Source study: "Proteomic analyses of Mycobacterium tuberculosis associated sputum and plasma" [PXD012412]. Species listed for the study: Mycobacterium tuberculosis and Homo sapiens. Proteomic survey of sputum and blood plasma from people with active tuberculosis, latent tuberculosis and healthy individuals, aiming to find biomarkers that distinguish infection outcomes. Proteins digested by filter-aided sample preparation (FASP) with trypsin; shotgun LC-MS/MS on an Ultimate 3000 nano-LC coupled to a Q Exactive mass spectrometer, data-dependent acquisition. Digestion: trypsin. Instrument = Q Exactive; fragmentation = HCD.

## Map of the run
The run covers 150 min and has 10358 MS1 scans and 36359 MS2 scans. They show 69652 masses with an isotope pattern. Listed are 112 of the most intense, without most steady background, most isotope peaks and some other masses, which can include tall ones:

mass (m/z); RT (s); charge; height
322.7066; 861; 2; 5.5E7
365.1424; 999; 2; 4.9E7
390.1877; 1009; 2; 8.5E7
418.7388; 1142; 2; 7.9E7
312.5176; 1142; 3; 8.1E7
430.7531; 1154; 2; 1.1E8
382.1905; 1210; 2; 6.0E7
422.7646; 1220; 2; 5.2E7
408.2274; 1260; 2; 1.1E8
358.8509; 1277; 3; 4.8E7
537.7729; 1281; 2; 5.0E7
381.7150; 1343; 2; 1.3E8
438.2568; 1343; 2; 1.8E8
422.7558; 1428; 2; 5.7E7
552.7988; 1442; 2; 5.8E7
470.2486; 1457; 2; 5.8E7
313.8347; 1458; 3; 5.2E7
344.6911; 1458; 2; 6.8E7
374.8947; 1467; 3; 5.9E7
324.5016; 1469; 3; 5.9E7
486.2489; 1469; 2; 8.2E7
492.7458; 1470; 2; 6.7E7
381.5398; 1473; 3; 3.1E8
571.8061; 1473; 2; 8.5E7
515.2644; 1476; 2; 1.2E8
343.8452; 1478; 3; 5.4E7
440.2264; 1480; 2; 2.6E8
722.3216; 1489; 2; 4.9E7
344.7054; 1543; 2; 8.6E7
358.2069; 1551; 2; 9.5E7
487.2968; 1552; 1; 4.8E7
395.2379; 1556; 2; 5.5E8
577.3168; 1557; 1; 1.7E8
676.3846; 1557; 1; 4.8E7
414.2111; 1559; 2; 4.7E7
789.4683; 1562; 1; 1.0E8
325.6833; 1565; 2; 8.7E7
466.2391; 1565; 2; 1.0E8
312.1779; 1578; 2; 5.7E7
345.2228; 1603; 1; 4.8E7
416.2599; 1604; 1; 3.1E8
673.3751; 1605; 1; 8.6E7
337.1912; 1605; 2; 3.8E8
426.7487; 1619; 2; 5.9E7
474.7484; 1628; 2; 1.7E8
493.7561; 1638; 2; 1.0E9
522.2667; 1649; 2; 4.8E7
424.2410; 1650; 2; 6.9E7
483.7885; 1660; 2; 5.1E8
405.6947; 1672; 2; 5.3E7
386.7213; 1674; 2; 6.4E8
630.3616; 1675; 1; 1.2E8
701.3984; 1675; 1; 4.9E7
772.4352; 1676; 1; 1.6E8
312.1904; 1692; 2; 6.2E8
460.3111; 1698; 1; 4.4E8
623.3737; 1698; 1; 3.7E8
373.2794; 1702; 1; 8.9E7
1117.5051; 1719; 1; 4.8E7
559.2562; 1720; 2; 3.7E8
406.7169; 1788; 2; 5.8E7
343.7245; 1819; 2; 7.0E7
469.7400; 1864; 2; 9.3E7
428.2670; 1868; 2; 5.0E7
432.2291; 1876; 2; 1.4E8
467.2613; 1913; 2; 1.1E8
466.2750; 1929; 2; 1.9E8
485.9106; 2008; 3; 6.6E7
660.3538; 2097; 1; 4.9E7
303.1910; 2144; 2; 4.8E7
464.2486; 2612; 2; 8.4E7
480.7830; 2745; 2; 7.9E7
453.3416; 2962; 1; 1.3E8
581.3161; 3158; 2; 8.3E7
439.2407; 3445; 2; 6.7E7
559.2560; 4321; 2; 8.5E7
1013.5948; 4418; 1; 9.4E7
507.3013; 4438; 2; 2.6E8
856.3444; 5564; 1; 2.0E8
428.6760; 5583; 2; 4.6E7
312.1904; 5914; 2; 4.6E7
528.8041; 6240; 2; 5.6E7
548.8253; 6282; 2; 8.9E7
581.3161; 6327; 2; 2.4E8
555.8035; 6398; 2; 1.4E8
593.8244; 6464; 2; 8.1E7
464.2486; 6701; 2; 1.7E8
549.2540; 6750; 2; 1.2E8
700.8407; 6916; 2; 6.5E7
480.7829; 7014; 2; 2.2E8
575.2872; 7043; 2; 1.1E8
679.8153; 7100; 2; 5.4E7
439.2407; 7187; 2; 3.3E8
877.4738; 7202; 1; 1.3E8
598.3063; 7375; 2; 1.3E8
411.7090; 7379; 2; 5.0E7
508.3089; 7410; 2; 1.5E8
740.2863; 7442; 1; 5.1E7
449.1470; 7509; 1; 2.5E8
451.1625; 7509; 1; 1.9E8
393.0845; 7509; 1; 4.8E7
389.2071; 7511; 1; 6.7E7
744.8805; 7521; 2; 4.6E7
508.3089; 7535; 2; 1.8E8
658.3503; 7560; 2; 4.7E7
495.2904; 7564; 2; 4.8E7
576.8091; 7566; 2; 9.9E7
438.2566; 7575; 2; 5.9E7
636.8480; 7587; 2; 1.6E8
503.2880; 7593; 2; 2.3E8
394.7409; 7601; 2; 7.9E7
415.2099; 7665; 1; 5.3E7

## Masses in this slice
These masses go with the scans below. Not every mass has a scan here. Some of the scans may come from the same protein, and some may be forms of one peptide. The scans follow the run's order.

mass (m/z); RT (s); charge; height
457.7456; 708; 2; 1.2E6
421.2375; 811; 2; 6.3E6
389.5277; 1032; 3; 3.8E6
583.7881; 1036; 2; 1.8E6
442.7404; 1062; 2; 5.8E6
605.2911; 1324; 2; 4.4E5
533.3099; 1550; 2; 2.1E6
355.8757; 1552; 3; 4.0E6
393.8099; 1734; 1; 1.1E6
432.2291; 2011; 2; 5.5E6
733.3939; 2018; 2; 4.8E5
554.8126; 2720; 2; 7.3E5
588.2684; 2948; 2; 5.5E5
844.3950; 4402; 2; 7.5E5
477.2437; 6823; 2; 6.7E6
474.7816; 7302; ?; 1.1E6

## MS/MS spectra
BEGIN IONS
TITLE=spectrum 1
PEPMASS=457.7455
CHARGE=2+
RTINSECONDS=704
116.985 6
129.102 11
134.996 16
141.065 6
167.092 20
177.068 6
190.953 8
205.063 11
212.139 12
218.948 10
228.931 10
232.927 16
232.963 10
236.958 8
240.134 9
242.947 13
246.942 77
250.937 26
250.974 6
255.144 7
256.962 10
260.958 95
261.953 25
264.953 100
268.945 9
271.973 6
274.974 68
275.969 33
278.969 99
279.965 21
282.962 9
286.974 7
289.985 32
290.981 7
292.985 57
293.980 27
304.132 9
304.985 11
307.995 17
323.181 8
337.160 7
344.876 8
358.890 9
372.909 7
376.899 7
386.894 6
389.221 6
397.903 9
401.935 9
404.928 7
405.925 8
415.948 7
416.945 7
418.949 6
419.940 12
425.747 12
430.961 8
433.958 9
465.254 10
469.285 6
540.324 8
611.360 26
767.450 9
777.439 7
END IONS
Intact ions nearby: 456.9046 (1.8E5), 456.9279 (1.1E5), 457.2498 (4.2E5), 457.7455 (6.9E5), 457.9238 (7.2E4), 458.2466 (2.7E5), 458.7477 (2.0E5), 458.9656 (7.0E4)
Best candidate: M[+15.9949]GVAAH[+57.0215]KK (very low, 35%) or something else (medium, 65%)
Protein: Protein S100-A8 (S100A8, P05109), if the peptide is right
Peak identities: 611.360 -> y5 | 425.747 -> prec-64^2+ | 205.063 -> b2 | 129.102 -> y1-18 | 240.134 -> b3-64 | 304.132 -> b3 | 767.450 -> y7 | 540.324 -> y4 | 469.285 -> y3 | 177.068 -> a2 | 141.065 -> b2-64

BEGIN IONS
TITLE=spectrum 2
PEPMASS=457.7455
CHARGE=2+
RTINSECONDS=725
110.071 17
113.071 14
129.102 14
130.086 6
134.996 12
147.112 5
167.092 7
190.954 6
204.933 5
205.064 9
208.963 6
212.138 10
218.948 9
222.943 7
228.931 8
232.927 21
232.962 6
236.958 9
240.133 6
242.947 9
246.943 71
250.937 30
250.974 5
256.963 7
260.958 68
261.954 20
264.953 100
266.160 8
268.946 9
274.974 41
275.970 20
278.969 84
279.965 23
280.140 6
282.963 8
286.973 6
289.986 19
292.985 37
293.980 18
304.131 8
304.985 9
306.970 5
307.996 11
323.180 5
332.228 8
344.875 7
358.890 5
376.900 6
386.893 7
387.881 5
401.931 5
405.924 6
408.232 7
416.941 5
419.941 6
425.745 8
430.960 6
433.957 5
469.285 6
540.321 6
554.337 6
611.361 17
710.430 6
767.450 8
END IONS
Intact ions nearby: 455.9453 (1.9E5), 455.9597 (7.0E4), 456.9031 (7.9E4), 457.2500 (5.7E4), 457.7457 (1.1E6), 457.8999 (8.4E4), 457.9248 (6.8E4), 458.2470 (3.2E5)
Best candidate: M[+15.9949]GVAAHK[+57.0215]K (very low, 25%) or M[+15.9949]GVAAH[+57.0215]KK (very low, 15%) or something else (low, 60%)
Positional isomers that this scan does not fully resolve.
Protein: Protein S100-A8 (S100A8, P05109), if the peptide is right
Peak identities for the leading candidate: 611.361 -> y5 | 110.071 -> H immonium | 129.102 -> y1-18 | 205.064 -> b2 | 304.131 -> b3 | 425.745 -> prec-64^2+ | 332.228 -> y2 | 767.450 -> y7 | 240.133 -> b3-64 | 130.086 -> y1-17 | 540.321 -> y4 | 469.285 -> y3 | 710.430 -> y6 | 147.112 -> y1

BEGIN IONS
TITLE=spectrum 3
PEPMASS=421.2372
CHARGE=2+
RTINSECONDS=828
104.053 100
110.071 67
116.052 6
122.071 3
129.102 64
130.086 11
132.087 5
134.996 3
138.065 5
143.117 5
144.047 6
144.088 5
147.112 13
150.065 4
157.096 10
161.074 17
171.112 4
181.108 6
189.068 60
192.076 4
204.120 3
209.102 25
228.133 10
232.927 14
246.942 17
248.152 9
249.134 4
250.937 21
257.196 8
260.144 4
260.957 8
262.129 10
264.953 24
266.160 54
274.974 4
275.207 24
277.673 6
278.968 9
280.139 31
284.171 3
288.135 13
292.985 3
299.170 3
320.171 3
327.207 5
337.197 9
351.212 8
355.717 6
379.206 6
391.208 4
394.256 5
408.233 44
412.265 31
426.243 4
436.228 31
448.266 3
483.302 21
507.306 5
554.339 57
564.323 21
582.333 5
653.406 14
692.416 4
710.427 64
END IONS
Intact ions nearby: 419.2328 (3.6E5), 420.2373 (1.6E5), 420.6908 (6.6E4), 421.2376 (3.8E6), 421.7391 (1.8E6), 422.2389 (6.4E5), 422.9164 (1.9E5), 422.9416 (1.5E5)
Best candidate: MGVAAHKK (high, 99%)
Protein: Protein S100-A8 (S100A8, P05109)
Peak identities: 104.053 -> M immonium | 110.071 -> H immonium | 710.427 -> y7 | 129.102 -> y1-18 | 189.068 -> b2 | 554.339 -> y5 | 266.160 -> int. HK | 408.233 -> int. AAHK | 280.139 -> int. AAH | 412.265 -> y3 | 209.102 -> int. AH | 275.207 -> y2 | 483.302 -> y4 | 161.074 -> a2 | 653.406 -> y6 | 147.112 -> y1 | 288.135 -> b3 | 130.086 -> y1-17 | 157.096 -> int. GV | 228.133 -> int. GVA | 337.197 -> int. AHK | 257.196 -> y2-18 | 181.108 -> int. AH-28 | 277.673 -> y5^2+ | 379.206 -> int. VAAH | 355.717 -> y7^2+ | 327.207 -> y6^2+ | 143.117 -> int. VA-28 | 394.256 -> y3-18 | 171.112 -> int. VA | 260.144 -> a3 | 299.170 -> int. GVAA

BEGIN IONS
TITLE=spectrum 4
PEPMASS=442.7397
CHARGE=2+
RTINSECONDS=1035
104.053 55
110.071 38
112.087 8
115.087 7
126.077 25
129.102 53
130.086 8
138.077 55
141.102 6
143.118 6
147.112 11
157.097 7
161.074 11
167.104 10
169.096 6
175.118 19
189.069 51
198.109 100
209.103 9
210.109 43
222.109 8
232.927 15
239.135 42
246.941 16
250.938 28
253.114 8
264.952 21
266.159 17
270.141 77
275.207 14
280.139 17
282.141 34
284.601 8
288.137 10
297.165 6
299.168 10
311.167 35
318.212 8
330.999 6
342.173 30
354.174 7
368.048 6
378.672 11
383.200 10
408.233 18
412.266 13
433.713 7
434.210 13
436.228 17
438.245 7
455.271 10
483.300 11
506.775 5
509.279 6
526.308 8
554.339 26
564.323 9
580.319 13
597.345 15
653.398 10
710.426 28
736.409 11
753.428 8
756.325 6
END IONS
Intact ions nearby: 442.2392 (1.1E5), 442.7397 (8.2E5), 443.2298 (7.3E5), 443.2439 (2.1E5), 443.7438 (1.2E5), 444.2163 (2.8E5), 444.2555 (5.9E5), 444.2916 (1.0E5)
Against scan 3, this peptide measures about 43.01 Da heavier. Recurring here: scan 3's b2, b3 and y1. Moved by the same mass: that scan's y2 to 318.212, y3 to 455.271, y4 to 526.308, y5 to 597.345, y7 to 753.428.
Best candidate: MGVAAHK[+43.0058]K (medium, 75%) or [+43.0058]-MGVAAHKK (very low, 5%) or something else (very low, 20%)
Positional isomers that this scan does not fully resolve.
Protein: Protein S100-A8 (S100A8, P05109), if the peptide is right
Peak identities for the leading candidate: 104.053 -> M immonium | 129.102 -> y1-18 | 189.069 -> b2 | 110.071 -> H immonium | 280.139 -> int. AAH | 597.345 -> y5 | 580.319 -> y5-17 | 736.409 -> y7-17 | 161.074 -> a2 | 147.112 -> y1 | 299.168 -> int. GVAA | 455.271 -> y3 | 288.137 -> b3 | 753.428 -> y7 | 130.086 -> y1-17 | 526.308 -> y4 | 318.212 -> y2 | 438.245 -> y3-17 | 509.279 -> y4-17

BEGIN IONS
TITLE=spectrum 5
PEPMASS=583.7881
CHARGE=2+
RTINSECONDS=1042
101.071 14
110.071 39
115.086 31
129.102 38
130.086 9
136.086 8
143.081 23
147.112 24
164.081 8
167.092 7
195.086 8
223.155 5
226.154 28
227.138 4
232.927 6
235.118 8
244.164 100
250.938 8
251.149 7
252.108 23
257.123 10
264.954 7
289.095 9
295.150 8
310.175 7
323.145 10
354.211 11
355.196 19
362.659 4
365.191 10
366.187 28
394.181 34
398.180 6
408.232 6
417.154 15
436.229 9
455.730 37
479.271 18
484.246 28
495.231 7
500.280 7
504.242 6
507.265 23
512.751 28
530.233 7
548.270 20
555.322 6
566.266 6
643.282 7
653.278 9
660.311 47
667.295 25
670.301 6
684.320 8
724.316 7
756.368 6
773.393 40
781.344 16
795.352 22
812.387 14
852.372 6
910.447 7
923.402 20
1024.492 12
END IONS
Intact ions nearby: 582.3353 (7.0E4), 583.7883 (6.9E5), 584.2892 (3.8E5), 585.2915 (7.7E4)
Best candidate: AAGGHLC[+57.0215]QQPK (high, 99%)
Protein: Mucin-5B (MUC5B, Q9HC84)
Peak identities: 244.164 -> y2 | 660.311 -> y5 | 773.393 -> y6 | 110.071 -> H immonium | 129.102 -> y1-18 | 455.730 -> y7^2+ | 394.181 -> b5 | 115.086 -> a2 | 366.187 -> a5 | 512.751 -> y9^2+ | 226.154 -> y2-18 | 667.295 -> b7 | 147.112 -> y1 | 143.081 -> b2 | 507.265 -> b6 | 252.108 -> int. GGH | 795.352 -> b8 | 548.270 -> y10^2+ | 923.402 -> b9 | 355.196 -> y3-17 | 479.271 -> a6 | 417.154 -> int. C[+57.0215]QQ | 101.071 -> Q immonium | 1024.492 -> y9 | 354.211 -> y3-18 | 257.123 -> b4 | 365.191 -> int. GGHL | 323.145 -> int. AGGH | 130.086 -> y1-17 | 289.095 -> int. C[+57.0215]Q | 195.086 -> int. GH | 643.282 -> y5-17 | 251.149 -> int. HL | 910.447 -> y7 | 530.233 -> int. LC[+57.0215]QQ | 500.280 -> y4 | 167.092 -> int. GH-28 | 756.368 -> y6-17 | 398.180 -> b8^2+ | 504.242 -> y9-17^2+ | 223.155 -> int. HL-28 | 227.138 -> y2-17

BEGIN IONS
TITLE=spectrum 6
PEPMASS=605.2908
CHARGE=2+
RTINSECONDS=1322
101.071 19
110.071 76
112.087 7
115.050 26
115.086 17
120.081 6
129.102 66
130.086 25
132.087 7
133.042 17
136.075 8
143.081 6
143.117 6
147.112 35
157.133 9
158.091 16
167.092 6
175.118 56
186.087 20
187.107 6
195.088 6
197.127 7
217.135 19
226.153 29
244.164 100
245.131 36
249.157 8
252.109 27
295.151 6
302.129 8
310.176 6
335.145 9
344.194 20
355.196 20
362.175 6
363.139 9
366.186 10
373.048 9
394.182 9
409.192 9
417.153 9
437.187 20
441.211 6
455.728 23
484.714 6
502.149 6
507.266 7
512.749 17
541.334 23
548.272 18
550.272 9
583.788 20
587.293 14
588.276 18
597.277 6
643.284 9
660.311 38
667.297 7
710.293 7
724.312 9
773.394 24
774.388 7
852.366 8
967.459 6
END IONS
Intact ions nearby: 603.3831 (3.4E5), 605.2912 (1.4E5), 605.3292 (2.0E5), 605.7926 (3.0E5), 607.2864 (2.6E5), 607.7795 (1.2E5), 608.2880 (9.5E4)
Against scan 5, this peptide measures about 43.01 Da heavier. Recurring here: scan 5's y1, y2, y5, y6, y7^2+, y9^2+ and y10^2+. Shifted by that mass: scan 5's b2 to 186.087, b5 to 437.187, b6 to 550.272, b7 to 710.293.
Best candidate: [+43.0058]-AAGGHLC[+57.0215]QQPK (fairly high, 90%)
Protein: Mucin-5B (MUC5B, Q9HC84)
Peak identities: 244.164 -> y2 | 110.071 -> H immonium | 129.102 -> y1-18 | 660.311 -> y5 | 147.112 -> y1 | 226.153 -> y2-18 | 252.109 -> int. GGH | 115.050 -> b1 | 130.086 -> y1-17 | 773.394 -> y6 | 455.728 -> y7^2+ | 186.087 -> b2 | 437.187 -> b5 | 355.196 -> y3-17 | 101.071 -> Q immonium | 548.272 -> y10^2+ | 133.042 -> C(cam) immonium | 512.749 -> y9^2+ | 158.091 -> a2 | 643.284 -> y5-17 | 409.192 -> a5 | 550.272 -> b6 | 417.153 -> int. C[+57.0215]QQ | 710.293 -> b7 | 967.459 -> y8 | 195.088 -> int. GH | 167.092 -> int. GH-28

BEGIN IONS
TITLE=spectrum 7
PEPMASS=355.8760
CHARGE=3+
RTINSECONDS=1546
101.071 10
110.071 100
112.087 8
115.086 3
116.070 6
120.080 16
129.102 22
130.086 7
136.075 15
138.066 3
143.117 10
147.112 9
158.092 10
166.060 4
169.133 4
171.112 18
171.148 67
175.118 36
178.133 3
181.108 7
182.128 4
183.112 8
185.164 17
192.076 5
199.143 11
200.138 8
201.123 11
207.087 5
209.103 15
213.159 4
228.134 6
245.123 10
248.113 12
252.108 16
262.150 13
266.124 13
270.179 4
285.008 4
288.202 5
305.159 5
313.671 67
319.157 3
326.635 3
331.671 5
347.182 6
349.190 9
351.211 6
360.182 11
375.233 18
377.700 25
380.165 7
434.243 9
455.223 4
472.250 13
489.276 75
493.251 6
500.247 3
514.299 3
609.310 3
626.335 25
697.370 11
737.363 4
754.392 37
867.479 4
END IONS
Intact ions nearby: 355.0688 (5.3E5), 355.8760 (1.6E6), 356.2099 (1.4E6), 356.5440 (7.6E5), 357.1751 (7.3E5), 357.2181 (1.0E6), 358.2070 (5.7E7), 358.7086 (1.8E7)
Best candidate: VVLGAHNLSR (high, 99%)
Protein: Neutrophil elastase (ELANE, P08246)
Peak identities: 110.071 -> H immonium | 489.276 -> y4 | 313.671 -> y5^2+ | 171.148 -> a2 | 754.392 -> y7 | 175.118 -> y1 | 377.700 -> y7^2+ | 626.335 -> y5 | 375.233 -> y3 | 171.112 -> int. LG | 185.164 -> int. VL-28 | 252.108 -> int. HN | 209.103 -> int. AH | 266.124 -> int. GAH | 472.250 -> y4-17 | 262.150 -> y2 | 199.143 -> b2 | 697.370 -> y6 | 201.123 -> int. LS | 158.092 -> y1-17 | 143.117 -> int. LG-28 | 245.123 -> y2-17 | 349.190 -> y6^2+ | 434.243 -> y8^2+ | 200.138 -> int. NL-28 | 112.087 -> R-17 immonium | 183.112 -> int. LS-18 | 380.165 -> int. GAHN | 181.108 -> int. AH-28 | 228.134 -> int. NL | 305.159 -> y5-17^2+ | 867.479 -> y8 | 270.179 -> int. VLG | 213.159 -> int. VL | 737.363 -> y7-17 | 609.310 -> y5-17

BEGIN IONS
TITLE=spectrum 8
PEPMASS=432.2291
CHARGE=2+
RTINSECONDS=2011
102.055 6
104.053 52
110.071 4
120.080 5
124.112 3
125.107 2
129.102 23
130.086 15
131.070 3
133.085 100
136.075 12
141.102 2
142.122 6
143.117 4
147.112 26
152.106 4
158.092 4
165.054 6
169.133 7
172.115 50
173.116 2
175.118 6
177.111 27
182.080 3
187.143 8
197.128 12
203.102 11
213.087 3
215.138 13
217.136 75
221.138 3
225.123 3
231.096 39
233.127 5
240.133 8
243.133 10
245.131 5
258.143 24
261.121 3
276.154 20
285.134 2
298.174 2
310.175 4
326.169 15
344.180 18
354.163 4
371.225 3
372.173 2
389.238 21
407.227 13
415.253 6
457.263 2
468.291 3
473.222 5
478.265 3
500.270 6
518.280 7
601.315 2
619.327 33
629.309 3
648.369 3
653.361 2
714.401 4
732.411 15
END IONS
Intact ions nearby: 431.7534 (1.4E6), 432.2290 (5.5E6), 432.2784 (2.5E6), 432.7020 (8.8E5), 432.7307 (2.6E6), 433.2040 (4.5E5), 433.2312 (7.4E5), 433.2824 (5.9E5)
Best candidate: MLTELEK (high, 99%)
Protein: Protein S100-A8 (S100A8, P05109)
Peak identities: 217.136 -> a2 | 104.053 -> M immonium | 619.327 -> y5 | 147.112 -> y1 | 258.143 -> y2-18 | 129.102 -> y1-18 | 389.238 -> y3 | 276.154 -> y2 | 344.180 -> int. LTE | 326.169 -> int. LTE-18 | 130.086 -> y1-17 | 732.411 -> y6 | 518.280 -> y4 | 102.055 -> E immonium | 500.270 -> y4-18 | 245.131 -> b2 | 473.222 -> int. TELE | 714.401 -> y6-18 | 354.163 -> int. ELE-18 | 371.225 -> y3-18 | 372.173 -> int. ELE | 601.315 -> y5-18 | 457.263 -> int. LTEL

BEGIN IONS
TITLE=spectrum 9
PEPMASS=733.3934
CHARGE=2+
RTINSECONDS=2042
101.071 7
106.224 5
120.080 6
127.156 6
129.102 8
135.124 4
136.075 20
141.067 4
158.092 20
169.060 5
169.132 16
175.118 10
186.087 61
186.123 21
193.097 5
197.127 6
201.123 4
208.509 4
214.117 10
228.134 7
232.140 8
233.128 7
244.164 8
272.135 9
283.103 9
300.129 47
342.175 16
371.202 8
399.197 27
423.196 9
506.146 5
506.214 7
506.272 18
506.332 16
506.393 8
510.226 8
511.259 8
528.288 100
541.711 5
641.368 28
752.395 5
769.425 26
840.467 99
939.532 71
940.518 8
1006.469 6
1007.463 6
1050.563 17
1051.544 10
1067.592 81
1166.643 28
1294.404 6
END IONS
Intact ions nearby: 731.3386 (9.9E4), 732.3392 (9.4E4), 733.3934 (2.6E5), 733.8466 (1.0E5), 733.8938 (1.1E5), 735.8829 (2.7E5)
Best candidate: NANVQVAQLPAQGR (high, 99%)
Protein: Neutrophil elastase (ELANE, P08246)
Peak identities: 528.288 -> y5 | 840.467 -> y8 | 1067.592 -> y10 | 939.532 -> y9 | 186.087 -> b2 | 300.129 -> b3 | 641.368 -> y6 | 399.197 -> b4 | 769.425 -> y7 | 186.123 -> int. NV-28 | 158.092 -> a2 | 1050.563 -> y10-17 | 342.175 -> int. NVQ | 175.118 -> y1 | 214.117 -> int. NV | 283.103 -> b3-17 | 272.135 -> a3 | 511.259 -> y5-17 | 510.226 -> b5-17 | 371.202 -> a4 | 232.140 -> y2 | 101.071 -> Q immonium | 228.134 -> int. VQ | 752.395 -> y7-17 | 169.060 -> b2-17

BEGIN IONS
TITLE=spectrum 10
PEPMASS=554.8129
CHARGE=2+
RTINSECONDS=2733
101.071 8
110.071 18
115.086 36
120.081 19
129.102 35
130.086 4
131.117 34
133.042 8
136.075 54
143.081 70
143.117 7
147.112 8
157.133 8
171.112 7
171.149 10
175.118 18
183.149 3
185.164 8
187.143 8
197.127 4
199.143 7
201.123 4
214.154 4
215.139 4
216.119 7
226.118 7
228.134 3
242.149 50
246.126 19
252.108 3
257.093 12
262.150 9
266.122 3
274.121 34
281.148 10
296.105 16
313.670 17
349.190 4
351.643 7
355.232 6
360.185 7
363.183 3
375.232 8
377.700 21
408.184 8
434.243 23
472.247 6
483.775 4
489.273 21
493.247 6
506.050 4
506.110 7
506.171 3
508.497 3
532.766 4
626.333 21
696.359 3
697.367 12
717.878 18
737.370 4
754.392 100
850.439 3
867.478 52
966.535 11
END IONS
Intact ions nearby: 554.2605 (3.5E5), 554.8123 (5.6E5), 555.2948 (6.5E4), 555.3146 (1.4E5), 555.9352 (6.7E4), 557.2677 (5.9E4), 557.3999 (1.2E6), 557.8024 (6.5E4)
Against scan 7, the neutral mass is about 43.01 Da heavier. The peaks in common include that scan's y5, y5^2+, y6, y6^2+, y7, y7^2+, y8 and y8^2+. Moved by the same mass: that scan's b2 to 242.149.
Best candidate: [+43.0058]-VVLGAHNLSR (fairly high, 90%)
Protein: Neutrophil elastase (ELANE, P08246)
Peak identities: 754.392 -> y7 | 143.081 -> b1 | 867.478 -> y8 | 242.149 -> b2 | 115.086 -> a1 | 434.243 -> y8^2+ | 377.700 -> y7^2+ | 626.333 -> y5 | 489.273 -> y4 | 110.071 -> H immonium | 175.118 -> y1 | 313.670 -> y5^2+ | 697.367 -> y6 | 966.535 -> y9 | 262.150 -> y2 | 375.232 -> y3 | 171.112 -> int. LG | 143.117 -> int. LG-28 | 355.232 -> b3 | 472.247 -> y4-17 | 737.370 -> y7-17 | 201.123 -> int. LS | 214.154 -> a2 | 349.190 -> y6^2+ | 483.775 -> y9^2+ | 266.122 -> int. GAH | 252.108 -> int. HN | 228.134 -> int. NL

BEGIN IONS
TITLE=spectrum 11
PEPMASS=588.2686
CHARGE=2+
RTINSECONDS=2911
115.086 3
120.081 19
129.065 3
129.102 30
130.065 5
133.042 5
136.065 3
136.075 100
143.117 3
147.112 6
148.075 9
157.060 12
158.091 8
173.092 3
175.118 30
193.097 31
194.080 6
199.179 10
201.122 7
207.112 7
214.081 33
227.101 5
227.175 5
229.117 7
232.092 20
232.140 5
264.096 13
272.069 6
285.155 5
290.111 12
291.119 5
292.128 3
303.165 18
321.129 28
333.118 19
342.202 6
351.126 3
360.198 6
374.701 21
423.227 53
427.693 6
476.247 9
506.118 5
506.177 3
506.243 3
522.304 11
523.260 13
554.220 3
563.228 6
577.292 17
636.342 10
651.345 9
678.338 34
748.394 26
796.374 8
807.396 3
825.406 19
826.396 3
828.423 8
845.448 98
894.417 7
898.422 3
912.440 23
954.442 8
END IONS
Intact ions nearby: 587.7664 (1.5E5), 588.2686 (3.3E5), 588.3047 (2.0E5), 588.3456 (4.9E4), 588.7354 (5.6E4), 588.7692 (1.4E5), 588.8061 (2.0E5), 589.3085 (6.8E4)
Best candidate: [+43.0058]-GYSFTTTAER (medium, 75%) or something else (very low, 25%)
Protein: Actin, cytoplasmic 2 (ACTG1, P63261) (or a close relative), if the peptide is right
Peak identities: 136.075 -> Y immonium | 678.338 -> y6 | 175.118 -> y1 | 912.440 -> y8 | 120.081 -> F immonium | 825.406 -> y7 | 333.118 -> b3-18 | 577.292 -> y5 | 264.096 -> b2 | 476.247 -> y4 | 158.091 -> y1-17 | 351.126 -> b3 | 807.396 -> y7-18

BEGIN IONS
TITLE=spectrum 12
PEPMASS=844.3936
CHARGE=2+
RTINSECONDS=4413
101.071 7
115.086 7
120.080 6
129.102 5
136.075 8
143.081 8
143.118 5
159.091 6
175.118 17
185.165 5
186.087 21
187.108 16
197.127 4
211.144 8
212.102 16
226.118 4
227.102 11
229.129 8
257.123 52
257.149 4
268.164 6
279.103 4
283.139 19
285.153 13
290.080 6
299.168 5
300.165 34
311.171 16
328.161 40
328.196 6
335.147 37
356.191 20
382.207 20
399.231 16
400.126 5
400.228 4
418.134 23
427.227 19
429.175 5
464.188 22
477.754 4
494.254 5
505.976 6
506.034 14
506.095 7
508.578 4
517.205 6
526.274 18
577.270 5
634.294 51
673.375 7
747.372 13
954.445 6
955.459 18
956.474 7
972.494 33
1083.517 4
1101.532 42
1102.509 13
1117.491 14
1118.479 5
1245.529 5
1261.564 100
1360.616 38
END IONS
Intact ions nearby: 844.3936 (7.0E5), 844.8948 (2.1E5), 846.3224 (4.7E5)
Best candidate: AAGGAVC[+57.0215]EQPLGLEC[+57.0215]R (high, 99%)
Protein: Mucin-5B (MUC5B, Q9HC84)
Peak identities: 1261.564 -> y10 | 257.123 -> b4 | 634.294 -> y5 | 1101.532 -> y9 | 328.161 -> b5 | 1360.616 -> y11 | 335.147 -> y2 | 300.165 -> a5 | 972.494 -> y8 | 418.134 -> int. C[+57.0215]EQ | 464.188 -> y3 | 186.087 -> int. AGG | 427.227 -> b6 | 955.459 -> y8-17 | 175.118 -> y1 | 399.231 -> a6 | 285.153 -> int. GGAV | 747.372 -> y6 | 143.081 -> b2 | 211.144 -> int. PL | 229.129 -> a4 | 115.086 -> a2 | 101.071 -> Q immonium | 290.080 -> int. C[+57.0215]E | 517.205 -> int. VC[+57.0215]EQ | 268.164 -> int. PLG | 577.270 -> y4 | 400.126 -> int. C[+57.0215]EQ-18 | 1083.517 -> y9-18 | 226.118 -> int. QP

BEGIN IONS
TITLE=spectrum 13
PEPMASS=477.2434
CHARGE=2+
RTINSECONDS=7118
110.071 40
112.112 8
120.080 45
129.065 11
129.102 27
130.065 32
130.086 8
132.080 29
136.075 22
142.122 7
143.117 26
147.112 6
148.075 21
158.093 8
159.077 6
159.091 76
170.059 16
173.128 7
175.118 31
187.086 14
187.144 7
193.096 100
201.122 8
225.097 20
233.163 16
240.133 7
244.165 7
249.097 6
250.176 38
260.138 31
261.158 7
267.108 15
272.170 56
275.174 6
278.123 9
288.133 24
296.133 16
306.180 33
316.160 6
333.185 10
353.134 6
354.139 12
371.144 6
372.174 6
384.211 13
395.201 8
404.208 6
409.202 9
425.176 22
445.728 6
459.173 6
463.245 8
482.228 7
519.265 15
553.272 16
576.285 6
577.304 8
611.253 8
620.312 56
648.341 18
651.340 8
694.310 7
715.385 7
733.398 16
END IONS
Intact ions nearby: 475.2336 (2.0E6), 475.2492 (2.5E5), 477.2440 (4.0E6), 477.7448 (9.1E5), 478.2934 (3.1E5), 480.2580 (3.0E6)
Best candidate: FGTICREK (very low, 25%) or something else (medium, 75%)
Protein: Cardiomyopathy-associated protein 5 (CMYA5, Q8N3K9), if the peptide is right
Peak identities: 120.080 -> F immonium | 129.102 -> y1-18 | 288.133 -> b3-18 | 648.341 -> y5 | 187.086 -> b2-18 | 395.201 -> y7-17^2+ | 130.086 -> y1-17 | 316.160 -> y5-17^2+ | 147.112 -> y1

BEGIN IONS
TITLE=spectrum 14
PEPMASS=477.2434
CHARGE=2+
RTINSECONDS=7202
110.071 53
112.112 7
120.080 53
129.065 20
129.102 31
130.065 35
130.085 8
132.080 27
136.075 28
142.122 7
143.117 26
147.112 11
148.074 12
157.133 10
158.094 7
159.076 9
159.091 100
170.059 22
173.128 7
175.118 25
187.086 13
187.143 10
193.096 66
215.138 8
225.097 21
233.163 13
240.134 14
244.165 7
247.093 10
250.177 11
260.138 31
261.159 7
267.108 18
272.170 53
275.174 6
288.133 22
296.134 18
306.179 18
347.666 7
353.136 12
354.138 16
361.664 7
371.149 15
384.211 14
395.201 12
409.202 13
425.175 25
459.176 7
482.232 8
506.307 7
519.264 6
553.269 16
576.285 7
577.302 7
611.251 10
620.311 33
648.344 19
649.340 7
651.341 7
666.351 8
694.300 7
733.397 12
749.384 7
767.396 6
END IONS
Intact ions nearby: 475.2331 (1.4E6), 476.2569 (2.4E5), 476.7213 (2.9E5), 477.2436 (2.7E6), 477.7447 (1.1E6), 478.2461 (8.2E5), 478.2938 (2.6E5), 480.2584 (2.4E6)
Best candidate: FGTICREK (low, 50%) or WTAHWPR (very low, 5%) or something else (low, 45%)
More than one peptide fits the precursor and some of the fragments.
Protein: Cardiomyopathy-associated protein 5 (CMYA5, Q8N3K9), if the peptide is right
Peak identities for the leading candidate: 120.080 -> F immonium | 129.102 -> y1-18 | 288.133 -> b3-18 | 648.344 -> y5 | 187.086 -> b2-18 | 395.201 -> y7-17^2+ | 147.112 -> y1 | 130.085 -> y1-17 | 749.384 -> y6

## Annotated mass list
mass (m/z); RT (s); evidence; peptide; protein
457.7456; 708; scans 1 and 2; M[+15.9949]GVAAH[+57.0215]KK (only a guess); S100A8, if the peptide is right
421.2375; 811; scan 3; MGVAAHKK; S100A8
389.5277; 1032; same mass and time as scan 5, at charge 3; AAGGHLC[+57.0215]QQPK; MUC5B
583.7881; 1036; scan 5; AAGGHLC[+57.0215]QQPK; MUC5B
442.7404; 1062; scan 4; MGVAAHK[+43.0058]K (uncertain); S100A8, if the peptide is right
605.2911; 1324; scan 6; [+43.0058]-AAGGHLC[+57.0215]QQPK; MUC5B
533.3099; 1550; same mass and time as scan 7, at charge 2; VVLGAHNLSR; ELANE
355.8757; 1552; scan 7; VVLGAHNLSR; ELANE
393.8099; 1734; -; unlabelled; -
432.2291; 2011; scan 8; MLTELEK; S100A8
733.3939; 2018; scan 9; NANVQVAQLPAQGR; ELANE
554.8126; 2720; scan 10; [+43.0058]-VVLGAHNLSR; ELANE
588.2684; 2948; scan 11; [+43.0058]-GYSFTTTAER (uncertain); ACTG1 (or a close relative), if the peptide is right
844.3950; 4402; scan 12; AAGGAVC[+57.0215]EQPLGLEC[+57.0215]R; MUC5B
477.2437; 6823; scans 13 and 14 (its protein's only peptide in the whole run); FGTICREK (only a guess); CMYA5, if the peptide is right (rests on one peptide)
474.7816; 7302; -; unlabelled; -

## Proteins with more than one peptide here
- Scans 3 and 8: 2 peptides of Protein S100-A8 (S100A8, P05109). These scans cover residues 1-7 and 78-85 of its 93 residues. Scans 1, 2 and 4 may belong here too.
- Scans 5, 6 and 12: 2 peptides of Mucin-5B (MUC5B, Q9HC84). These scans cover residues 1535-1545 and 2346-2361 of its 5762 residues.
- Scans 7, 9 and 10: 2 peptides of Neutrophil elastase (ELANE, P08246). These scans cover residues 82-91 and 130-143 of its 267 residues.